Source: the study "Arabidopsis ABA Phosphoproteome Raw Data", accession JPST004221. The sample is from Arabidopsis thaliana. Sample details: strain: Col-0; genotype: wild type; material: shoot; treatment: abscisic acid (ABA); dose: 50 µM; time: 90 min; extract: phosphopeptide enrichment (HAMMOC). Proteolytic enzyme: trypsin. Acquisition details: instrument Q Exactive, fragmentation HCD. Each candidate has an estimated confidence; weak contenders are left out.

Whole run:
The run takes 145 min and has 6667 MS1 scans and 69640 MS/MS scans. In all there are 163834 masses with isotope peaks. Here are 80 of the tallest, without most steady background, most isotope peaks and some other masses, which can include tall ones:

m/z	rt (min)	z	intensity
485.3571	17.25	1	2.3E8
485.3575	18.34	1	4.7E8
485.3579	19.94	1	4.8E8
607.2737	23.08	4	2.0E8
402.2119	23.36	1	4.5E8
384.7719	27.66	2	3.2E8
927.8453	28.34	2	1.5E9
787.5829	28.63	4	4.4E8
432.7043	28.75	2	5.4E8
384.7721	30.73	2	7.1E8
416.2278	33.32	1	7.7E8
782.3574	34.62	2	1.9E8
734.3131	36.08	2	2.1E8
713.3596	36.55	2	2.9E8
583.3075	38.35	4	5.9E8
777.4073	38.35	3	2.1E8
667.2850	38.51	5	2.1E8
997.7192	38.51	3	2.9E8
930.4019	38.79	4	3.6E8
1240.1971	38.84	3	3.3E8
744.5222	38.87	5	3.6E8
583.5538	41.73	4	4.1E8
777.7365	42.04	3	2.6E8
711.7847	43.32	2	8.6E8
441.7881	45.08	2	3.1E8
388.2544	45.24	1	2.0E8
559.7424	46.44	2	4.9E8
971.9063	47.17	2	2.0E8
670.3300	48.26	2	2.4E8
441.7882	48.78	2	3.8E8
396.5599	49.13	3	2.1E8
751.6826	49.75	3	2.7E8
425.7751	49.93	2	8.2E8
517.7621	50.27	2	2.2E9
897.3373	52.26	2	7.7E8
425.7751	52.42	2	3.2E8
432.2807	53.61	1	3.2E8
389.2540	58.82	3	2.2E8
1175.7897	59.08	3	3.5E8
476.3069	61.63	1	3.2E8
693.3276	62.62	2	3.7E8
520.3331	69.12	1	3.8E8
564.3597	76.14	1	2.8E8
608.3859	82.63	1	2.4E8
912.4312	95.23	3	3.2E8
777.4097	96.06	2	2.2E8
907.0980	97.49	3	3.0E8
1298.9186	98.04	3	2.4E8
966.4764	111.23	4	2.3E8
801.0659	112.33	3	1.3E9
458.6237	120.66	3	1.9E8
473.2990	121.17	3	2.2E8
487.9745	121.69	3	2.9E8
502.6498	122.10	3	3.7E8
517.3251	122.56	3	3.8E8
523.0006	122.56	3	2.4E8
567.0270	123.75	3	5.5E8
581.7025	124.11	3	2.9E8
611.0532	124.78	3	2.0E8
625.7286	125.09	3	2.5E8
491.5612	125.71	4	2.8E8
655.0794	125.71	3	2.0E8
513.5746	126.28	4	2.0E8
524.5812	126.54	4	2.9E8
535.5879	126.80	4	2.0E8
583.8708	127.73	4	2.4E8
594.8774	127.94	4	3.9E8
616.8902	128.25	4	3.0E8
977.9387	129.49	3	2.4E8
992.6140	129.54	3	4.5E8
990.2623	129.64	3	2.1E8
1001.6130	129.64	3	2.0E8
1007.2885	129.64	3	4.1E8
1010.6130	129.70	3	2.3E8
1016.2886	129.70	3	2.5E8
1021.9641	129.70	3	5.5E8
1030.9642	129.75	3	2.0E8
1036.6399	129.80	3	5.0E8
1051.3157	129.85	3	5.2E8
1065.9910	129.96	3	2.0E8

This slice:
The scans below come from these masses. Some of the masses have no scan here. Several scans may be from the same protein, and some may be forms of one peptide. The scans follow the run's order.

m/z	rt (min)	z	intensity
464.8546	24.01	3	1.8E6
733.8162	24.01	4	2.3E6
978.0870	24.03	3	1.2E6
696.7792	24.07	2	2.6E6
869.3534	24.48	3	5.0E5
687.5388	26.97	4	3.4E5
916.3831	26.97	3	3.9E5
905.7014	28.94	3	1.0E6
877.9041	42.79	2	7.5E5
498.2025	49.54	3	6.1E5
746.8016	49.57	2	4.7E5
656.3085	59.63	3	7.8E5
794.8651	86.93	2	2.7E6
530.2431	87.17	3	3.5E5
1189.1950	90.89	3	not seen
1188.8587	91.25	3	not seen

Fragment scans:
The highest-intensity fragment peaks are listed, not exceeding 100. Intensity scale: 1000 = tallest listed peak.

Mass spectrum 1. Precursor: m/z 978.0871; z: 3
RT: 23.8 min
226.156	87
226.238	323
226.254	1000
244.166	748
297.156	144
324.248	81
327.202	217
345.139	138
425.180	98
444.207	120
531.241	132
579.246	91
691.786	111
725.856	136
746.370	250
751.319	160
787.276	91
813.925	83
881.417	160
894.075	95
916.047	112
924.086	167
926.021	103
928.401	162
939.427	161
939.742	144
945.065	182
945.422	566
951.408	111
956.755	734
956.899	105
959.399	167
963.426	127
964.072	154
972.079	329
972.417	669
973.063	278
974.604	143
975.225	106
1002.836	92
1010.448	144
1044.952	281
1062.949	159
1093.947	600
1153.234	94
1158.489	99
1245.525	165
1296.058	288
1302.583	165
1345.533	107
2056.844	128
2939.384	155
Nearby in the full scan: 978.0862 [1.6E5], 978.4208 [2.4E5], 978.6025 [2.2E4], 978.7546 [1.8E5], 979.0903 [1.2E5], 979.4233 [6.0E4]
Assigned peaks:
y2 +PK 244.166
y3 +T(+79.97) 425.180
y7 881.417
y8 +E 1010.448
y9++ +M(+15.99) 579.246
y12++ +TNE 751.319
y16++ 959.399
y19++ +PGD 1093.947
y24+++ 916.047
y25+++ +S 945.065
b4 444.207
b5 +S 531.241
b7 +SK 746.370
b13 1302.583
y2-H2O 226.156
y3-H3PO4 327.202
y11-H2O++ 691.786
y19-H3PO4++ 1044.952
b3-H2O 297.156
b23-H2O++ 1245.525
b24-H3PO4++ 1296.058
p-H3PO4+++ 945.422
p-CH4SO+++ 956.755
p-H2O+++ 972.079
p-NH3+++ 972.417
internal SQE 345.139
Peptide candidates: {"VSQESSKPGDASEETNEM(+15.99)EAEQKT(+79.97)PK": "90%"}

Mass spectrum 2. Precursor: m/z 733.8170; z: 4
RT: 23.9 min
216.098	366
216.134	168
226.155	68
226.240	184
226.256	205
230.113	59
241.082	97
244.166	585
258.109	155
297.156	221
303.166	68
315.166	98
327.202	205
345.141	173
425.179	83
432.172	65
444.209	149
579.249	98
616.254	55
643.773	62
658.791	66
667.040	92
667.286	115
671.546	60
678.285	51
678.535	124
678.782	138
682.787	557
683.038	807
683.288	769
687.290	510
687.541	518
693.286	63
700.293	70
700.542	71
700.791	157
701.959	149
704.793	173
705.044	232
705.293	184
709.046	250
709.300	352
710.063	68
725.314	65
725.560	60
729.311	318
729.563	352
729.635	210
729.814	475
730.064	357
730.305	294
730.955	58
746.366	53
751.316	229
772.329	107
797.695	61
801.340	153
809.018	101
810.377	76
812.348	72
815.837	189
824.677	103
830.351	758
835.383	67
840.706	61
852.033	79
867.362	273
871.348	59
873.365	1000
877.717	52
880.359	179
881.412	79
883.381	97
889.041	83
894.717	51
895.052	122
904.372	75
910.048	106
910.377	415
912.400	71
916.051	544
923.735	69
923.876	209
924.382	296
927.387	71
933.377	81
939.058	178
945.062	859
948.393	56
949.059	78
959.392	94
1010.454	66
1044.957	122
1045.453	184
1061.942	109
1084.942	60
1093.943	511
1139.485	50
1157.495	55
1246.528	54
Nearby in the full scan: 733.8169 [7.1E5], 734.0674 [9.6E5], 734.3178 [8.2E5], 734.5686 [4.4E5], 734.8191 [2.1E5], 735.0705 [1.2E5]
Same neutral mass as scan 1, in a different charge state and at about the same time. Shared peaks include scan 1's y7, y8, y9++, y12++, y16++, y19++, y24+++ and y25+++.
Assigned peaks:
y2 +PK 244.166
y3 +T(+79.97) 425.179
y6 +EQK 810.377
y7 +A 881.412
y8 +E 1010.454
y9 +M(+15.99) 1157.495
y9++ 579.249
y10++ +E 643.773
y11++ +N 700.791
y12++ +T 751.316
y13++ +E 815.837
y14++ +E 880.359
y15++ +S 923.876
y15+++ 616.254
y16++ +A 959.392
y19++ +PGD 1093.943
y19+++ 729.635
y20+++ +K 772.329
y21+++ +S 801.340
y22+++ +S 830.351
y23+++ +E 873.365
y24+++ +Q 916.051
y24++++ 687.290
y25+++ +S 945.062
y25++++ 709.046
b3 +VSQ 315.166
b4 +E 444.209
b7 +SSK 746.366
b20++ 1061.942
y2-H2O 226.155
y3-H3PO4 327.202
y9-H2O 1139.485
y14-H2O++ 871.348
y19-H3PO4++ 1044.957
y19-H2O++ 1084.942
b3-H2O 297.156
p-H2O++++ 729.311
p-NH3++++ 729.563
internal SQ 216.098
internal SK 216.134
internal QE-CO 230.113
internal QE 258.109
internal SSK 303.166
internal SQE 345.141
internal SQES 432.172
y24++++ iso1 687.541
y25++++ iso1 709.300
p-NH3++++ iso1 729.814
p-NH3++++ iso2 730.064
y15++ iso1 924.382
y19-H3PO4++ iso1 1045.453
Peptide candidates: {"VSQESSKPGDASEETNEM(+15.99)EAEQKT(+79.97)PK": "99%"}

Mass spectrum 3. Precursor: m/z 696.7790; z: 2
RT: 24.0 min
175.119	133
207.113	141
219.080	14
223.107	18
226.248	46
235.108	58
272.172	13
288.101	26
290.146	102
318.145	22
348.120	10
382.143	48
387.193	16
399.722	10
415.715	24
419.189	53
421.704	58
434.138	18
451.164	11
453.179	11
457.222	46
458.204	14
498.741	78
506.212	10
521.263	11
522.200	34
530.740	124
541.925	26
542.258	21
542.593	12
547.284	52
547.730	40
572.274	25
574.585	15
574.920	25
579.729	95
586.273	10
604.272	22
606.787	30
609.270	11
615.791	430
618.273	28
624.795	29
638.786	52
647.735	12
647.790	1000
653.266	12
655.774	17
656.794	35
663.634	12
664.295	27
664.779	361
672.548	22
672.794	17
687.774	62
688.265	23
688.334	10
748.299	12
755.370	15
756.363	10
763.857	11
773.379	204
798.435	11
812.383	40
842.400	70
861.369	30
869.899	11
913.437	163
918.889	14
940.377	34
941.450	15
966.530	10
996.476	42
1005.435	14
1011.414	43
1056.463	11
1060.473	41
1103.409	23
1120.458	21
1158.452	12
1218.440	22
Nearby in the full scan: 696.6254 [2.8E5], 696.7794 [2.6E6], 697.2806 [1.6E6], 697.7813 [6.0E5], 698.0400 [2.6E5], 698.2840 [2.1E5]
Assigned peaks:
y1 +R 175.119
y2 +D 290.146
y3 +E 419.189
y4 +K 547.284
y6 +PE 773.379
y6++ 387.193
y7 +S(+79.97) 940.377
y8 +A 1011.414
y8++ 506.212
y9 +M(+15.99) 1158.452
y9++ 579.729
y10++ +F 653.266
b2 +SF 235.108
b3 +M(+15.99) 382.143
b4 +A 453.179
b9 1103.409
b10 +D 1218.440
y6-H2O 755.370
y7-H3PO4 842.400
y7-H3PO4++ 421.704
y8-H3PO4 913.437
y8-H3PO4++ 457.222
y9-H3PO4 1060.473
y9-H3PO4++ 530.740
y9-CH4SO++ 547.730
y10-H3PO4++ 604.272
b3-CH4SO 318.145
b5-H3PO4 522.200
b7-H3PO4 748.299
b9-H3PO4 1005.435
b10-H3PO4 1120.458
a2 207.113
p-H3PO4++ 647.790
p-CH4SO++ 664.779
p-H2O++ 687.774
p-NH3++ 688.265
internal M(+15.99)A 219.080
Peptide candidates: {"SFM(+15.99)AS(+79.97)PEKEDR": "99%"}

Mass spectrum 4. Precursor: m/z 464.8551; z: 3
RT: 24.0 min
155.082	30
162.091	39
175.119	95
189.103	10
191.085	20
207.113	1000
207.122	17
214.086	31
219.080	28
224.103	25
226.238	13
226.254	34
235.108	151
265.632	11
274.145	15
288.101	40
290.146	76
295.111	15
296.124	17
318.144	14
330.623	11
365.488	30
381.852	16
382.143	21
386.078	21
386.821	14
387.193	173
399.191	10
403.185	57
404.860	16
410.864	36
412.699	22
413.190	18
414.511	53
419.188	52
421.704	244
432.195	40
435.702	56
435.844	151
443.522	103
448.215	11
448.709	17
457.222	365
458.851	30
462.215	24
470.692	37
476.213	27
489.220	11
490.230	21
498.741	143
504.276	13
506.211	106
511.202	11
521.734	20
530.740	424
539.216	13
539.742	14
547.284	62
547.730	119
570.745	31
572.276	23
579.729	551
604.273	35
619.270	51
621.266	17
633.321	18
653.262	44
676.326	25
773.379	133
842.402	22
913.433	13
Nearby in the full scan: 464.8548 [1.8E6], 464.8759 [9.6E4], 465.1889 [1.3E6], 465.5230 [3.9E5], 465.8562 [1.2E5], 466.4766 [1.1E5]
Same neutral mass as scan 3, in a different charge state and at about the same time. Shared peaks include that scan's y2, y3, y4, y6, y6++, y8++, y9++ and y10++.
Assigned peaks:
y1 +R 175.119
y2 +D 290.146
y3 +E 419.188
y4 +K 547.284
y4++ 274.145
y5 +E 676.326
y6 +P 773.379
y6++ 387.193
y7++ +S(+79.97) 470.692
y8++ +A 506.211
y9++ +M(+15.99) 579.729
y9+++ 386.821
y10++ +F 653.262
y10+++ 435.844
b2 +SF 235.108
b3 +M(+15.99) 382.143
y4-NH3++ 265.632
y7-H3PO4 842.402
y7-H3PO4++ 421.704
y8-H3PO4 913.433
y8-H3PO4++ 457.222
y9-H3PO4++ 530.740
y9-CH4SO++ 547.730
y10-H3PO4++ 604.273
y10-CH4SO++ 621.266
b3-CH4SO 318.144
a2 207.113
p-H3PO4+++ 432.195
p-CH4SO+++ 443.522
p-H2O+++ 458.851
internal M(+15.99)A-CO 191.085
internal M(+15.99)A 219.080
internal FM(+15.99) 295.111
internal M(+15.99)AS(+79.97) 386.078
Peptide candidates: {"SFM(+15.99)AS(+79.97)PEKEDR": "99%"}

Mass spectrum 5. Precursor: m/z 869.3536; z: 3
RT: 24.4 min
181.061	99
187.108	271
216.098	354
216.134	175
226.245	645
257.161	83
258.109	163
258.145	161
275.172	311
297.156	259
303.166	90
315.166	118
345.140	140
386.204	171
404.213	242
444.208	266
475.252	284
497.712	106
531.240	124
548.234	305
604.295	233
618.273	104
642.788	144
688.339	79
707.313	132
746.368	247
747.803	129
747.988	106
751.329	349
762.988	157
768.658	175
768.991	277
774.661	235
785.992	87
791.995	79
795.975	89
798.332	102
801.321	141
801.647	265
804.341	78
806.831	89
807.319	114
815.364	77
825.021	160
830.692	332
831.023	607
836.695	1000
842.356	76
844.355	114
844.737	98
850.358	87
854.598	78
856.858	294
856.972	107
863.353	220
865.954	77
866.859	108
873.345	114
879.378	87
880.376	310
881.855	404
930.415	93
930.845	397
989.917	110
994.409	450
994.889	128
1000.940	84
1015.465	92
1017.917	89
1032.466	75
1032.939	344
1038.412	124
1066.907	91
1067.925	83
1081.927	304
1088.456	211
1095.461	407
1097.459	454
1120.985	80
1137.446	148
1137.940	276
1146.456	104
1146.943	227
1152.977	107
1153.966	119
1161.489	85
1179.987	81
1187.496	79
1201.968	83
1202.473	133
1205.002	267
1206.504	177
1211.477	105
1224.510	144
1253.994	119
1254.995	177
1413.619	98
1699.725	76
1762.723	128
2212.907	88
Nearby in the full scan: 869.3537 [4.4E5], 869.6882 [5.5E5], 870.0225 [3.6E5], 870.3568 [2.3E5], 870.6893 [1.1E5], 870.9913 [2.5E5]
Against scan 2, the neutral mass is about 326.20 Da lighter. Shared peaks include that scan's b3, b4 and b7. Shifted by that mass, divided by the ion's charge: that scan's y19++ to 930.845 (y16++ here), y24+++ to 807.319 (y21+++ here).
Assigned peaks:
y2 +QK 275.172
y3 +E 404.213
y4 +A 475.252
y5 +E 604.295
y6 +M(+15.99) 751.329
y7 +E 880.376
y8 +N 994.409
y8++ 497.712
y9 +T 1095.461
y9++ 548.234
y10 +E 1224.510
y16++ 930.845
y17++ +K 994.889
y18++ +S 1038.412
y19++ +S 1081.927
y20++ +E 1146.456
y21+++ +Q 807.319
y22++ +S 1253.994
b2 +VS 187.108
b3 +Q 315.166
b4 +E 444.208
b5 +S 531.240
b6 +S 618.273
b7 +K 746.368
b10 +PGD 1015.465
b15++ 806.831
y2-H2O 257.161
y2-NH3 258.145
y3-H2O 386.204
y8-CH4SO 930.415
y10-H2O 1206.504
y16-H3PO4 1762.723
y16-H3PO4++ 881.855
y19-H3PO4++ 1032.939
y20-H3PO4++ 1097.459
y20-H2O++ 1137.446
y20-NH3++ 1137.940
y21-H3PO4++ 1161.489
y21-NH3++ 1201.968
y22-H3PO4++ 1205.002
b3-H2O 297.156
b13-H3PO4++ 642.788
b14-H3PO4 1413.619
b14-H3PO4++ 707.313
b17-H3PO4++ 879.378
p-H3PO4+++ 836.695
p-H2O+++ 863.353
internal SQ 216.098
internal SK 216.134
internal QE 258.109
internal SSK 303.166
internal SQE 345.140
y21-NH3++ iso1 1202.473
Peptide candidates: {"VSQESSKPGDAS(+79.97)EETNEM(+15.99)EAEQK": "99%"}

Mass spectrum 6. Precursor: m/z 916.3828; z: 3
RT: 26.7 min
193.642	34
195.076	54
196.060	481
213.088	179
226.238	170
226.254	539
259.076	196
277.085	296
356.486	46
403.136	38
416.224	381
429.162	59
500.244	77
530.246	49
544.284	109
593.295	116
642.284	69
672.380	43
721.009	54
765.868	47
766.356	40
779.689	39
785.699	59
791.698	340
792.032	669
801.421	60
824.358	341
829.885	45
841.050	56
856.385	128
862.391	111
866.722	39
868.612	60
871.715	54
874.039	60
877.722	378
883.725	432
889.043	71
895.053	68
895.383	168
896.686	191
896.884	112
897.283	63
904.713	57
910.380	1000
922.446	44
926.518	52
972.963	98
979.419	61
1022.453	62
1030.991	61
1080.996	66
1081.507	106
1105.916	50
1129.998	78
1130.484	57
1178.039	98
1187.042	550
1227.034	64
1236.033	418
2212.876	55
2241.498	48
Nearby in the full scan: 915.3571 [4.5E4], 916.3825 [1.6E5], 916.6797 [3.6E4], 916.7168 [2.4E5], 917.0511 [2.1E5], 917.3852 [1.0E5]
Assigned peaks:
y4 416.224
y5 +Q 544.284
y6 +K 672.380
y7 +E 801.421
y11++ 642.284
y20++ 1129.998
y22++ +PD 1236.033
y22+++ 824.358
b2 +EM(+15.99) 277.085
y9-H3PO4++ 500.244
y11-H3PO4++ 593.295
y15-H3PO4++ 829.885
y17-H3PO4++ 922.446
y18-H3PO4++ 972.963
y20-H3PO4++ 1080.996
y22-H3PO4++ 1187.042
y22-H2O++ 1227.034
b2-CH4SO 213.088
b2-H2O 259.076
p-H3PO4+++ 883.725
p-CH4SO+++ 895.053
p-H2O+++ 910.380
internal PDTD 429.162
p-CH4SO+++ iso1 895.383
Peptide candidates: {"EM(+15.99)PDTDTGKETQDSVS(+79.97)EEKQPGSR": "75%", "EM(+15.99)PDTDTGKETQDS(+79.97)VSEEKQPGSR": "10%"}
These differ only in where the modification sits.

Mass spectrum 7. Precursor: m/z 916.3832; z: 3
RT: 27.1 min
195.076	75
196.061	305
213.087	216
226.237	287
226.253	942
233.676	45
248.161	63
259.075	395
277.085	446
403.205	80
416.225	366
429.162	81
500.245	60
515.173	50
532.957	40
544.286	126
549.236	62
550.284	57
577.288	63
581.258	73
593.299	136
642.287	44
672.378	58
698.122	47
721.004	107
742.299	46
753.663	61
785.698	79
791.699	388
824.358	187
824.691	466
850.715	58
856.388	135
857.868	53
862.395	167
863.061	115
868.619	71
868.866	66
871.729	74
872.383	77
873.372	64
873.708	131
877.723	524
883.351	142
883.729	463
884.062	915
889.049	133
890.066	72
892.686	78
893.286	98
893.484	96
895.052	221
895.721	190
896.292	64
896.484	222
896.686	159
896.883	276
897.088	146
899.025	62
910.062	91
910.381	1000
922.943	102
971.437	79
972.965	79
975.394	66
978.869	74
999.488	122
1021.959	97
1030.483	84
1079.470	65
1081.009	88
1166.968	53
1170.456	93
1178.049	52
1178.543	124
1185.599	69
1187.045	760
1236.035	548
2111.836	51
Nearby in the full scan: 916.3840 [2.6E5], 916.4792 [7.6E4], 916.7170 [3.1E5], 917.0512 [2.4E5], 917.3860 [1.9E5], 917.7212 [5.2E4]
Assigned peaks:
y4 416.225
y5 +Q 544.286
y6 +K 672.378
y9++ +S(+79.97)EE 549.236
y11++ +SV 642.287
y17++ 971.437
y18++ +T 1021.959
y19++ +D 1079.470
y22++ +PDT 1236.035
y22+++ 824.358
y23+++ +M(+15.99) 873.372
b2 +EM(+15.99) 277.085
y9-H3PO4 999.488
y9-H3PO4++ 500.245
y11-H3PO4 1185.599
y11-H3PO4++ 593.299
y18-H3PO4++ 972.965
y19-H3PO4++ 1030.483
y20-H3PO4++ 1081.009
y22-H3PO4++ 1187.045
b2-CH4SO 213.087
b2-H2O 259.075
p-H3PO4+++ 883.729
p-CH4SO+++ 895.052
p-H2O+++ 910.381
internal PDTD 429.162
y22+++ iso1 824.691
y23+++ iso1 873.708
p-H3PO4+++ iso1 884.062
Peptide candidates: {"EM(+15.99)PDTDTGKETQDSVS(+79.97)EEKQPGSR": "90%"}

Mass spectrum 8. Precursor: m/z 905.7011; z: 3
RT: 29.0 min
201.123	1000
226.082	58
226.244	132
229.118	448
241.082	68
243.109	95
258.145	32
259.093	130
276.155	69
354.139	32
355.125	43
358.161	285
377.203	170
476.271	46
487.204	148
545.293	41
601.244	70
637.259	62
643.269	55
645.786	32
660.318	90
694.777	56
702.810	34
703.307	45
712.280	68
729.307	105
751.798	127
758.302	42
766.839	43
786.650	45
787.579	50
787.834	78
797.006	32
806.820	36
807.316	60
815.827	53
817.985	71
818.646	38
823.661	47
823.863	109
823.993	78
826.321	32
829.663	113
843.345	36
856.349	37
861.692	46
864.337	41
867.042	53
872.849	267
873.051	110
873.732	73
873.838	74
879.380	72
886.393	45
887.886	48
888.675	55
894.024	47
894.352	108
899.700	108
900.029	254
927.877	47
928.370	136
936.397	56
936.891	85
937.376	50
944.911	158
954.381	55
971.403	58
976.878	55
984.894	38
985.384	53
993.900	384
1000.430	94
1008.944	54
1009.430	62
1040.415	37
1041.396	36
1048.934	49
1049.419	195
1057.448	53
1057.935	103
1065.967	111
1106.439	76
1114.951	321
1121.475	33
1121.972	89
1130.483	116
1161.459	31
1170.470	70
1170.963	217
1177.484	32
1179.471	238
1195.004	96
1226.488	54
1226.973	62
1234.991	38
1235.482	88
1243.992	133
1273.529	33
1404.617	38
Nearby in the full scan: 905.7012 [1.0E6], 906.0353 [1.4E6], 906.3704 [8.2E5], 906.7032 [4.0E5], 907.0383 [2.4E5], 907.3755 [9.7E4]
Assigned peaks:
y2 +EK 276.155
y3 +T 377.203
y4 +V 476.271
y5 +S(+79.97) 643.269
y6 +D 758.302
y7 +K 886.393
y10 +EEE 1273.529
y10++ 637.259
y11++ +D 694.777
y12++ +N 751.798
y13++ +Q 815.827
y14++ +N 872.849
y16++ +NQ 993.900
y17++ +Q 1057.935
y18++ +N 1114.951
y19++ +E 1179.471
y19+++ 786.650
y20++ +E 1243.992
y20+++ 829.663
b2 +DL 229.118
b3 +E 358.161
b4 +E 487.204
b5 +N 601.244
b6 +Q 729.307
b7 +N 843.345
b8 +Q 971.403
y2-H2O 258.145
y5-H3PO4 545.293
y6-H3PO4 660.318
y11-H3PO4++ 645.786
y12-H3PO4 1404.617
y12-H3PO4++ 702.810
y13-H3PO4++ 766.839
y13-H2O++ 806.820
y13-NH3++ 807.316
y14-H3PO4++ 823.863
y14-NH3++ 864.337
y15-H3PO4++ 887.886
y15-H2O++ 927.877
y15-NH3++ 928.370
y16-H3PO4++ 944.911
y16-H2O++ 984.894
y16-NH3++ 985.384
y17-H3PO4++ 1008.944
y17-H2O++ 1048.934
y17-NH3++ 1049.419
y18-H3PO4++ 1065.967
y18-NH3++ 1106.439
y19-H3PO4++ 1130.483
y19-H2O++ 1170.470
y19-NH3++ 1170.963
y20-H3PO4++ 1195.004
y20-H2O++ 1234.991
y20-NH3++ 1235.482
b6-NH3 712.280
b7-NH3 826.321
b8-NH3 954.381
a2 201.123
p-H3PO4+++ 873.051
p-H2O+++ 899.700
p-NH3+++ 900.029
internal EE-H2O 241.082
internal NQ 243.109
internal EE 259.093
y12-H3PO4++ iso1 703.307
Peptide candidates: {"DLEENQNQNQNDEEEKDS(+79.97)VTEK": "99%"}

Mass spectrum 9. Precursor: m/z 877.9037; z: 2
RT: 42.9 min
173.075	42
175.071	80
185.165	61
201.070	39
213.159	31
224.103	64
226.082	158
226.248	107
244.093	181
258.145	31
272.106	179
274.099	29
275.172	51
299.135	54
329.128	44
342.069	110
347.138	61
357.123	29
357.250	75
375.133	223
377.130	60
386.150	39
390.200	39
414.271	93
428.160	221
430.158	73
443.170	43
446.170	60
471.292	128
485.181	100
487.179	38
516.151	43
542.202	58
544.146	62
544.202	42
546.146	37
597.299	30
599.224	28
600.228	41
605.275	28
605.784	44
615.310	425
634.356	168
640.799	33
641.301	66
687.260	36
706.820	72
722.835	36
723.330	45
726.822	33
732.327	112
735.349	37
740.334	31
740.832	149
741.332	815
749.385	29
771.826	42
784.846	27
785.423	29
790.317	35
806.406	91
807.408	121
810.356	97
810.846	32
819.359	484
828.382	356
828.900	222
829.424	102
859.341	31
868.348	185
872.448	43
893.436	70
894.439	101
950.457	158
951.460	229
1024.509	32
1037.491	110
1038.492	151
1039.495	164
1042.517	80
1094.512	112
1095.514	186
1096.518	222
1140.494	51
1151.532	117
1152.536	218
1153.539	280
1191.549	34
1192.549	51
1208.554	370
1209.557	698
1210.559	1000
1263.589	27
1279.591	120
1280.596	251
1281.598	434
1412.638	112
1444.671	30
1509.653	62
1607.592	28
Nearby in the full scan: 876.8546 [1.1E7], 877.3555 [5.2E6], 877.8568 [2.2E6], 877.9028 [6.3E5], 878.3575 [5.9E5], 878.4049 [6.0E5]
Assigned peaks:
y2 +QK 275.172
y3 +D 390.200
y7 785.423
y8 +S 872.448
y16++ 771.826
b2 +VL 213.159
b8 615.310
b13 1140.494
y2-NH3 258.145
y16-H3PO4 1444.671
y16-H3PO4++ 722.835
y17-H2O++ 819.359
b8-H2O 597.299
b13-H3PO4 1042.517
a2 185.165
y16-H3PO4++ iso1 723.330
Peptide candidates: {"VLGSGGGSS(+79.97)TSGLPQDQK": "65%", "VLGSGGGSST(+79.97)SGLPQDQK": "20%", "anything else": "15%"}
These differ only in where the modification sits.

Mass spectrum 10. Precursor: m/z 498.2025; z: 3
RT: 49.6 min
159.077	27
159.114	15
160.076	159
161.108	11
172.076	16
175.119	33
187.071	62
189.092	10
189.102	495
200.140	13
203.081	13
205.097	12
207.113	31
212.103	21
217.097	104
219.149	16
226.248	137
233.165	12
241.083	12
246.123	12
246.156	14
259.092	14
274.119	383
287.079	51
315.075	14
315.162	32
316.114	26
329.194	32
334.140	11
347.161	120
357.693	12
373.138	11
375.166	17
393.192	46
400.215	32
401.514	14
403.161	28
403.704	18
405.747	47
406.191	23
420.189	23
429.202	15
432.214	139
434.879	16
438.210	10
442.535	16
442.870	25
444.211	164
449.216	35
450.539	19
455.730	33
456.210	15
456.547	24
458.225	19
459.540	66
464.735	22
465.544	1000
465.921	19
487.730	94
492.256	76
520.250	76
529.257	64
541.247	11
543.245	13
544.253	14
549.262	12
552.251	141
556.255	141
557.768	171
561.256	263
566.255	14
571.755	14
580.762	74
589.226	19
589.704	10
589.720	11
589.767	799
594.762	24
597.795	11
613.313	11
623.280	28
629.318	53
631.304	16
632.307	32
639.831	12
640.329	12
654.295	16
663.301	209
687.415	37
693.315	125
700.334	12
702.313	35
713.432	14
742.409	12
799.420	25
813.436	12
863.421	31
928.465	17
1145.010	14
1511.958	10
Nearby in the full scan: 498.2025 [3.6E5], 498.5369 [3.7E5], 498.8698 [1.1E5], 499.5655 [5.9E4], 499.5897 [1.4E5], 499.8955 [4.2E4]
Assigned peaks:
y1 +R 175.119
y2 +A 246.156
y3 +M(+15.99) 393.192
y4 +Y 556.255
y5 +H 693.315
y5++ 347.161
y6++ +L 403.704
y7 +G 863.421
y7++ 432.214
y9++ +EE 561.256
y10++ +G 589.767
y11++ +F 663.301
y11+++ 442.535
b2 +S(+79.97)F 315.075
y3-CH4SO 329.194
y4-CH4SO 492.256
y5-CH4SO 629.318
y5-CH4SO++ 315.162
y7-CH4SO 799.420
y7-CH4SO++ 400.215
y8-CH4SO 928.465
y8-H2O++ 487.730
y9-CH4SO++ 529.257
y9-H2O++ 552.251
y10-CH4SO++ 557.768
y10-H2O++ 580.762
y11-CH4SO++ 631.304
y11-H2O++ 654.295
b2-H3PO4 217.097
b3-H3PO4 274.119
b4-H3PO4 403.161
b6-H3PO4 589.226
b7-H3PO4 702.313
b8-H3PO4++ 420.189
a2 287.079
p-H3PO4+++ 465.544
internal GE-CO 159.077
internal GE 187.071
internal FG 205.097
internal EE-H2O 241.083
internal EE 259.092
internal GEE 316.114
internal FGE 334.140
internal GEEG 373.138
internal EEGL 429.202
y11+++ iso1 442.870
Peptide candidates: {"S(+79.97)FGEEGLHYM(+15.99)AR": "99%"}

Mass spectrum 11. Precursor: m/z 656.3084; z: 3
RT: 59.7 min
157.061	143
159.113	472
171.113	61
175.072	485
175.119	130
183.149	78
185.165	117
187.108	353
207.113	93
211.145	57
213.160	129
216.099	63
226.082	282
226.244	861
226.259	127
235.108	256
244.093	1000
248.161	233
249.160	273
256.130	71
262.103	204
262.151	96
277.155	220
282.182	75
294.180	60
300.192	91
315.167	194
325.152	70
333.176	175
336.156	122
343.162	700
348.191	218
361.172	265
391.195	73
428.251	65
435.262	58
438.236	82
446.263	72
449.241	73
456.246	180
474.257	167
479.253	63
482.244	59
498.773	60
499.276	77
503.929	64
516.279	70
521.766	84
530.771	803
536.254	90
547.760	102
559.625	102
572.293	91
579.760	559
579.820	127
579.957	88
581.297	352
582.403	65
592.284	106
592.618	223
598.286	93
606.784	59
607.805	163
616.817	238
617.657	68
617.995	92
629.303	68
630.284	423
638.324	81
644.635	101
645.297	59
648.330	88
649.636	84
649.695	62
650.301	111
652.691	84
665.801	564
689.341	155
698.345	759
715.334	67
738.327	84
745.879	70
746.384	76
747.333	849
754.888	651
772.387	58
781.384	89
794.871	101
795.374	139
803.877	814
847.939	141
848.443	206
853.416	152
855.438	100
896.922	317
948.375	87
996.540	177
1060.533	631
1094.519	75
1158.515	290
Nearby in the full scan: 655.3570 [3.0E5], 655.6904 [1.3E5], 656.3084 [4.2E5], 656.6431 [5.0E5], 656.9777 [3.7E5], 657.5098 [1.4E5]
Assigned peaks:
y2 +TK 248.161
y6 781.384
y6++ 391.195
y7 +S(+79.97) 948.375
y9 +PL 1158.515
y9++ 579.760
y10++ +T 630.284
y11++ +A 665.801
y12++ +Y 747.333
y13++ +L 803.877
y14++ +V 853.416
y15++ +S 896.922
y15+++ 598.286
b2 +SS 175.072
b3 +S 262.103
b4 +V 361.172
b5 +L 474.257
y8-H3PO4++ 482.244
y9-H3PO4 1060.533
y9-CH4SO 1094.519
y9-H3PO4++ 530.771
y9-CH4SO++ 547.760
y10-H3PO4++ 581.297
y11-H3PO4++ 616.817
y12-H3PO4++ 698.345
y12-CH4SO++ 715.334
y12-H2O++ 738.327
y13-H3PO4++ 754.888
y13-H2O++ 794.871
y15-H3PO4++ 847.939
b2-H2O 157.061
b3-H2O 244.093
b4-H2O 343.162
b5-H2O 456.246
a4 333.176
a5 446.263
p-H2O+++ 650.301
internal SV-CO 159.113
internal PL-CO 183.149
internal VL-CO 185.165
internal SV 187.108
internal YA-CO 207.113
internal PL 211.145
internal VL 213.160
internal YA 235.108
internal LY-CO 249.160
internal LY 277.155
internal SVL-H2O 282.182
internal SVL 300.192
internal YAT 336.156
internal LYA 348.191
internal LYAT 449.241
y13-H2O++ iso1 795.374
y15-H3PO4++ iso1 848.443
Peptide candidates: {"SSSVLYATPLS(+79.97)M(+15.99)KEETK": "95%"}

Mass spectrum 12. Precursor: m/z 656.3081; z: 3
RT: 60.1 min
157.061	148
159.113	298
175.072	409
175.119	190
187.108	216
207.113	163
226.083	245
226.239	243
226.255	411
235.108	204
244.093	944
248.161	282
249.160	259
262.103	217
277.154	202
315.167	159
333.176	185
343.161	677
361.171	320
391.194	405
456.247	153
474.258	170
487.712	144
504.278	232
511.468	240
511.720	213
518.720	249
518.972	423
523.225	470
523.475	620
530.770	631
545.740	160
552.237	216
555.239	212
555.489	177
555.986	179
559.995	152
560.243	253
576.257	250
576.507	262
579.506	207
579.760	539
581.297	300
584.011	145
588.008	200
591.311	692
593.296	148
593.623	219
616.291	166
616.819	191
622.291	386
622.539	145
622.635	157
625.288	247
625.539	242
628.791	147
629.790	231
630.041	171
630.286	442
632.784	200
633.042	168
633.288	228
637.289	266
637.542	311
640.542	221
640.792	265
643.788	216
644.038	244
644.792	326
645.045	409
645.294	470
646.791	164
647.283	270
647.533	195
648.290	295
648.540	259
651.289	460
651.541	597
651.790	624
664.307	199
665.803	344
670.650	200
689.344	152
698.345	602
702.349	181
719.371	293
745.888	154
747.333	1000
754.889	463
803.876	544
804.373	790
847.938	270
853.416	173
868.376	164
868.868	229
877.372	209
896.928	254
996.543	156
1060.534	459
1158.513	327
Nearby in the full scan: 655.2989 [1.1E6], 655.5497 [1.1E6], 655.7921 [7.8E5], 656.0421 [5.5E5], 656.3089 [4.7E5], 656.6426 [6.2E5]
Same precursor as scan 11 and at about the same time. Shared peaks include scan 11's y9, y9++, y10++, y11++, y12++, y13++, y14++ and y15++.
Assigned peaks:
y2 +TK 248.161
y6++ 391.194
y9 +PLS(+79.97) 1158.513
y9++ 579.760
y10++ +T 630.286
y11++ +A 665.803
y12++ +Y 747.333
y13++ +L 803.876
y14++ +V 853.416
y15++ +S 896.928
b2 +SS 175.072
b3 +S 262.103
b4 +V 361.171
b5 +L 474.258
y9-H3PO4 1060.534
y9-H3PO4++ 530.770
y10-H3PO4++ 581.297
y11-H3PO4++ 616.819
y12-H3PO4++ 698.345
y13-H3PO4++ 754.889
y15-H3PO4++ 847.938
b2-H2O 157.061
b3-H2O 244.093
b4-H2O 343.161
b5-H2O 456.247
a4 333.176
y13++ iso1 804.373
Peptide candidates: {"SSSVLYATPLS(+79.97)M(+15.99)KEETK": "75%", "SSSVLYATPLSM(+15.99)KEET(+79.97)K": "20%"}
These differ only in where the modification sits.

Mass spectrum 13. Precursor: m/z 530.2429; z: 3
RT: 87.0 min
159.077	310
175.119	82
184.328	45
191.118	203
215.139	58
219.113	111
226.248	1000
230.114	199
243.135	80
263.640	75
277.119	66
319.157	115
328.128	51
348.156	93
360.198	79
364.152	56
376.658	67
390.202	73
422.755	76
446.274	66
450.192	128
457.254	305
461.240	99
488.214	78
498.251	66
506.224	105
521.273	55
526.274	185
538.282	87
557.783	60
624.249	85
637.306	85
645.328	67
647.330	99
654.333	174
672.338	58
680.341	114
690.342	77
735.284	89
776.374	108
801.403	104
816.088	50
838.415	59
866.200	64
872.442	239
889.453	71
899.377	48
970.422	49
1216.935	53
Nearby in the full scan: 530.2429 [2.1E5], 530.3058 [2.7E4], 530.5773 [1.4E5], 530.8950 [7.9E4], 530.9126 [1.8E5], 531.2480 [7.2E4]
Assigned peaks:
y1 +R 175.119
y3 +AN 360.198
y4 +P 457.254
y5 +S(+79.97) 624.249
y6++ +Q 376.658
y7 +F 899.377
y7++ 450.192
y8 +A 970.422
b2 +SA 159.077
b3 +A 230.114
b5 +FE 506.224
b7 +IA 690.342
y5-H3PO4 526.274
y5-H3PO4++ 263.640
y6-H3PO4 654.333
y6-NH3 735.284
y7-H3PO4 801.403
y8-H3PO4 872.442
y10-H3PO4++ 557.783
b5-H2O 488.214
b7-H2O 672.338
internal AF-CO 191.118
internal EI-CO 215.139
internal AF 219.113
internal EI 243.135
internal FE 277.119
internal AFE 348.156
internal FEI 390.202
internal AFEI 461.240
Peptide candidates: {"SAAFEIAFQS(+79.97)PANR": "99%"}

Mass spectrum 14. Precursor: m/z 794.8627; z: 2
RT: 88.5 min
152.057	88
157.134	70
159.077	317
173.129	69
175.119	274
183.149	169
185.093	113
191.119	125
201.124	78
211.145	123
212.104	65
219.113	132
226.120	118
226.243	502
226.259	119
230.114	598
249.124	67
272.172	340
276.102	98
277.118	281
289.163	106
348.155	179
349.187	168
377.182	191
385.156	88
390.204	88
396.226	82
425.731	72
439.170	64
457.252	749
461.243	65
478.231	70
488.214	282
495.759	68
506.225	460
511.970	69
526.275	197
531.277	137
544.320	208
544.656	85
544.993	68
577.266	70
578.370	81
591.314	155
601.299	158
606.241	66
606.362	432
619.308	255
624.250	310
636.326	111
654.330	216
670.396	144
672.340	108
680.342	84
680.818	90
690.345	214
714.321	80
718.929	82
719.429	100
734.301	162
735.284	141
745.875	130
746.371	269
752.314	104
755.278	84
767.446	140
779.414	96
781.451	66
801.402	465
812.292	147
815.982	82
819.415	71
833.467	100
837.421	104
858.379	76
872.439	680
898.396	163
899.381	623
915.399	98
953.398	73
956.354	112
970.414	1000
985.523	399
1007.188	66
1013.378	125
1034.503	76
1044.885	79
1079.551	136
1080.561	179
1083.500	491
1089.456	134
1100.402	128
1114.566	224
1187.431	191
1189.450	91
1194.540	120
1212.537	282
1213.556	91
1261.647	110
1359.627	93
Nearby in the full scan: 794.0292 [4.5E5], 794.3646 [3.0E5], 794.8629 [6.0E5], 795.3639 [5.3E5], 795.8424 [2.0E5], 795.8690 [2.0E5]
Same neutral mass as scan 13, at another charge, but 2 min later. Shared peaks include that scan's b3, b5, b7, y1, y4, y5, y7 and y8.
Assigned peaks:
y1 +R 175.119
y2 +N 289.163
y4 +PA 457.252
y5 +S(+79.97) 624.250
y6 +Q 752.314
y7 +F 899.381
y8 +A 970.414
y9 +I 1083.500
y10 +E 1212.537
b2 +SA 159.077
b3 +A 230.114
b4 +F 377.182
b5 +E 506.225
b6 +I 619.308
b7 +A 690.345
b8 +F 837.421
y5-H3PO4 526.275
y5-H2O 606.241
y6-H3PO4 654.330
y6-H2O 734.301
y6-NH3 735.284
y7-H3PO4 801.402
y8-H3PO4 872.439
y8-NH3 953.398
y9-H3PO4 985.523
y10-H3PO4 1114.566
y10-H2O 1194.540
b3-H2O 212.104
b5-H2O 488.214
b6-H2O 601.299
b7-H2O 672.340
b10-H3PO4 1034.503
a4 349.187
a5 478.231
a6 591.314
p-H3PO4++ 745.875
internal AF-CO 191.119
internal AF 219.113
internal FE-CO 249.124
internal FE 277.118
internal AFE 348.155
internal FEI 390.204
internal AFEI 461.243
Peptide candidates: {"SAAFEIAFQS(+79.97)PANR": "99%"}

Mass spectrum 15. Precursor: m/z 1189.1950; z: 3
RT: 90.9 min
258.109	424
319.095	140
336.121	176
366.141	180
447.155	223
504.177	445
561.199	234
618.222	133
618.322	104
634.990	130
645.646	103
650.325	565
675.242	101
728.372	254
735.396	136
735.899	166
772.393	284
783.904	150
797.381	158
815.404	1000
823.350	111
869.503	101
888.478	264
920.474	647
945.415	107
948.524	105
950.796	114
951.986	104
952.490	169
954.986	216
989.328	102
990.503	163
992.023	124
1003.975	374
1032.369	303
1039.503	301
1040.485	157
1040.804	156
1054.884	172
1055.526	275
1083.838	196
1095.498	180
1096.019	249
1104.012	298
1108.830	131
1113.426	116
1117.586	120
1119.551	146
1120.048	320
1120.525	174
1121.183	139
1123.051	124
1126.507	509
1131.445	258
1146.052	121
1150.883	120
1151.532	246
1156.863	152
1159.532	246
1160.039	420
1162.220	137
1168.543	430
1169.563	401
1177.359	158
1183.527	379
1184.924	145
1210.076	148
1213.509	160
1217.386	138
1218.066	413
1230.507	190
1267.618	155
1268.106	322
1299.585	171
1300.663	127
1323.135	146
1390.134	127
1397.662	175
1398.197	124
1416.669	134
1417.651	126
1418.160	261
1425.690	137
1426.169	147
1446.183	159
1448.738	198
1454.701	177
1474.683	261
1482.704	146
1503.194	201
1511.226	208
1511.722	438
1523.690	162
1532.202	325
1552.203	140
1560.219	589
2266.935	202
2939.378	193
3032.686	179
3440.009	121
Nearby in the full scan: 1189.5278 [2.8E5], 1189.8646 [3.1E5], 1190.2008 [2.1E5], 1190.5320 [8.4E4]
Assigned peaks:
y11++ 650.325
y12++ +R 728.372
y14++ +SS 815.404
y16++ +PI 920.474
y17++ +S(+79.97) 1003.975
y18++ +A 1039.503
y19++ +E 1104.012
y20++ +E 1168.543
y21++ +V 1218.066
y22++ +V 1267.618
y25++ +GNE 1417.651
y26++ +G 1446.183
y27++ +G 1474.683
y28++ +G 1503.194
y30++ +GG 1560.219
b4 447.155
b5 +G 504.177
b6 +G 561.199
b7 +G 618.222
b8 +G 675.242
b12 1032.369
b13 +V 1131.445
b14 +V 1230.507
b23 2266.935
y11-CH4SO++ 618.322
y16-CH4SO++ 888.478
y17-H3PO4++ 954.986
y18-H3PO4++ 990.503
y19-NH3++ 1095.498
y20-H3PO4++ 1119.551
y20-H2O++ 1159.532
y20-NH3++ 1160.039
y23-H2O++ 1323.135
y27-H3PO4++ 1425.690
y29-H3PO4++ 1482.704
y30-H3PO4++ 1511.226
b13-H2O 1113.426
p-NH3+++ 1183.527
y20-H3PO4++ iso1 1120.048
y25++ iso1 1418.160
y30-H3PO4++ iso1 1511.722
Peptide candidates: {"MEQ(+0.98)GGGGGGGNEVVEEAS(+79.97)PISSRPPANNLEELM(+15.99)R": "90%"}

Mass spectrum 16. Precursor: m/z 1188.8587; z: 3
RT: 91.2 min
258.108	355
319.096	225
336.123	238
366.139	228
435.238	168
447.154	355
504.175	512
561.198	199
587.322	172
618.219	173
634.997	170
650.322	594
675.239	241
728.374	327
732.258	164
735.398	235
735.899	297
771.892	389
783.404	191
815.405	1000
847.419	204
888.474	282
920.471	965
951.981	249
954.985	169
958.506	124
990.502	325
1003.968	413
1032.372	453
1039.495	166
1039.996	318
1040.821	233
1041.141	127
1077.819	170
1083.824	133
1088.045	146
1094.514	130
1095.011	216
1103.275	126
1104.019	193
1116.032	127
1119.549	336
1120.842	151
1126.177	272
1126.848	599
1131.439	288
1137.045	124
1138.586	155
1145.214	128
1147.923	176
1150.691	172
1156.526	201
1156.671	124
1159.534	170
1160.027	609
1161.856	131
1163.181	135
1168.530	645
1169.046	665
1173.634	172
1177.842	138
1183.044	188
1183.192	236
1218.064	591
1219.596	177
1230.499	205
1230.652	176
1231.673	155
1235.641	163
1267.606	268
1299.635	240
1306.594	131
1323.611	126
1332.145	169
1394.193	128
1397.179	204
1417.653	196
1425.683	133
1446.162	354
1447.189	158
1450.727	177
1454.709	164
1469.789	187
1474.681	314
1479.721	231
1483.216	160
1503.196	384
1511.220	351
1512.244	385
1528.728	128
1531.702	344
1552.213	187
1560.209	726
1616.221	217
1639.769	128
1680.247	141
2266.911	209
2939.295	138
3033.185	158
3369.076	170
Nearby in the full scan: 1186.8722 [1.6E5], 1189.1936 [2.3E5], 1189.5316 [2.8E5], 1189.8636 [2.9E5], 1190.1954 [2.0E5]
Compared with scan 15, the neutral mass is about 1.01 Da lighter. Shared peaks include that scan's y20++, y21++, y22++, y25++, y26++, y27++, y28++ and y30++.
Assigned peaks:
y3 +LM(+15.99)R 435.238
y11 1299.635
y11++ 650.322
y12++ +R 728.374
y13++ +S 771.892
y14++ +S 815.405
y16++ +PI 920.471
y17++ +S(+79.97) 1003.968
y18++ +A 1039.495
y19++ +E 1104.019
y20++ +E 1168.530
y21++ +V 1218.064
y22++ +V 1267.606
y23++ +E 1332.145
y25++ +GN 1417.653
y26++ +G 1446.162
y27++ +G 1474.681
y28++ +G 1503.196
y29++ +G 1531.702
y30++ +G 1560.209
y10-CH4SO 1138.586
y11-CH4SO 1235.641
y14-CH4SO++ 783.404
y16-CH4SO++ 888.474
y17-H3PO4++ 954.985
y18-H3PO4++ 990.502
y19-H2O++ 1095.011
y20-H3PO4++ 1119.549
y20-H2O++ 1159.534
y20-NH3++ 1160.027
y23-NH3++ 1323.611
y26-H3PO4++ 1397.179
y27-H3PO4++ 1425.683
y30-H3PO4++ 1511.220
p-NH3+++ 1183.192
internal EQ 258.108
y18++ iso1 1039.996
Peptide candidates: {"MEQGGGGGGGNEVVEEAS(+79.97)PISSRPPANNLEELM(+15.99)R": "99%"}

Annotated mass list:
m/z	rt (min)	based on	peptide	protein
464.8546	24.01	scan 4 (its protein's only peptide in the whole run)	SFM(+15.99)AS(+79.97)PEKEDR	F7A10.13 (rests on one peptide)
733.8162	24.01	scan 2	VSQESSKPGDASEETNEM(+15.99)EAEQKT(+79.97)PK	SWI3D
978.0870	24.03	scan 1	VSQESSKPGDASEETNEM(+15.99)EAEQKT(+79.97)PK	SWI3D
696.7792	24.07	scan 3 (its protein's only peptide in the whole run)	SFM(+15.99)AS(+79.97)PEKEDR	F7A10.13 (rests on one peptide)
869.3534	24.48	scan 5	VSQESSKPGDAS(+79.97)EETNEM(+15.99)EAEQK	SWI3D
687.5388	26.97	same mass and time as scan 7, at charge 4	EM(+15.99)PDTDTGKETQDSVS(+79.97)EEKQPGSR	SWI3D
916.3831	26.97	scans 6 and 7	EM(+15.99)PDTDTGKETQDSVS(+79.97)EEKQPGSR	SWI3D
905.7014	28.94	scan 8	DLEENQNQNQNDEEEKDS(+79.97)VTEK	TRAF1B
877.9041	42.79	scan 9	VLGSGGGSS(+79.97)TSGLPQDQK (uncertain)	Myb-like domain-containing protein (A0A654EEV1), if the peptide is right
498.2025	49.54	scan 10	S(+79.97)FGEEGLHYM(+15.99)AR	TRAF1B
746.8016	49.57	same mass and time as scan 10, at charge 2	S(+79.97)FGEEGLHYM(+15.99)AR	TRAF1B
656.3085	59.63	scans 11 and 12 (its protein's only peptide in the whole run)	SSSVLYATPLS(+79.97)M(+15.99)KEETK	ABCG7 (rests on one peptide)
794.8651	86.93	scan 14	SAAFEIAFQS(+79.97)PANR	Myb-like domain-containing protein (A0A654EEV1)
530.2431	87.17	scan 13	SAAFEIAFQS(+79.97)PANR	Myb-like domain-containing protein (A0A654EEV1)
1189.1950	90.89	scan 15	MEQ(+0.98)GGGGGGGNEVVEEAS(+79.97)PISSRPPANNLEELM(+15.99)R	Myb-like domain-containing protein (A0A654EEV1)
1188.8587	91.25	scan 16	MEQGGGGGGGNEVVEEAS(+79.97)PISSRPPANNLEELM(+15.99)R	Myb-like domain-containing protein (A0A654EEV1)

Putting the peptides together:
- Scans 1, 2, 5, 6 and 7: 3 peptides of SWI/SNF complex subunit SWI3D (SWI3D, Q8VY05). These scans cover residues 474-499 and 641-664 of its 985 residues.
- Scans 8 and 10: 2 peptides of TNF receptor-associated factor homolog 1b (TRAF1B, A8MQL1). These scans cover residues 486-507 and 1001-1012 of its 1082 residues.
- Scans 13, 14, 15 and 16: 2 peptides of Myb-like domain-containing protein (AN1_LOCUS3361, A0A654EEV1). These scans cover residues 1-34 and 646-659 of its 674 residues. Scan 9 may belong here too.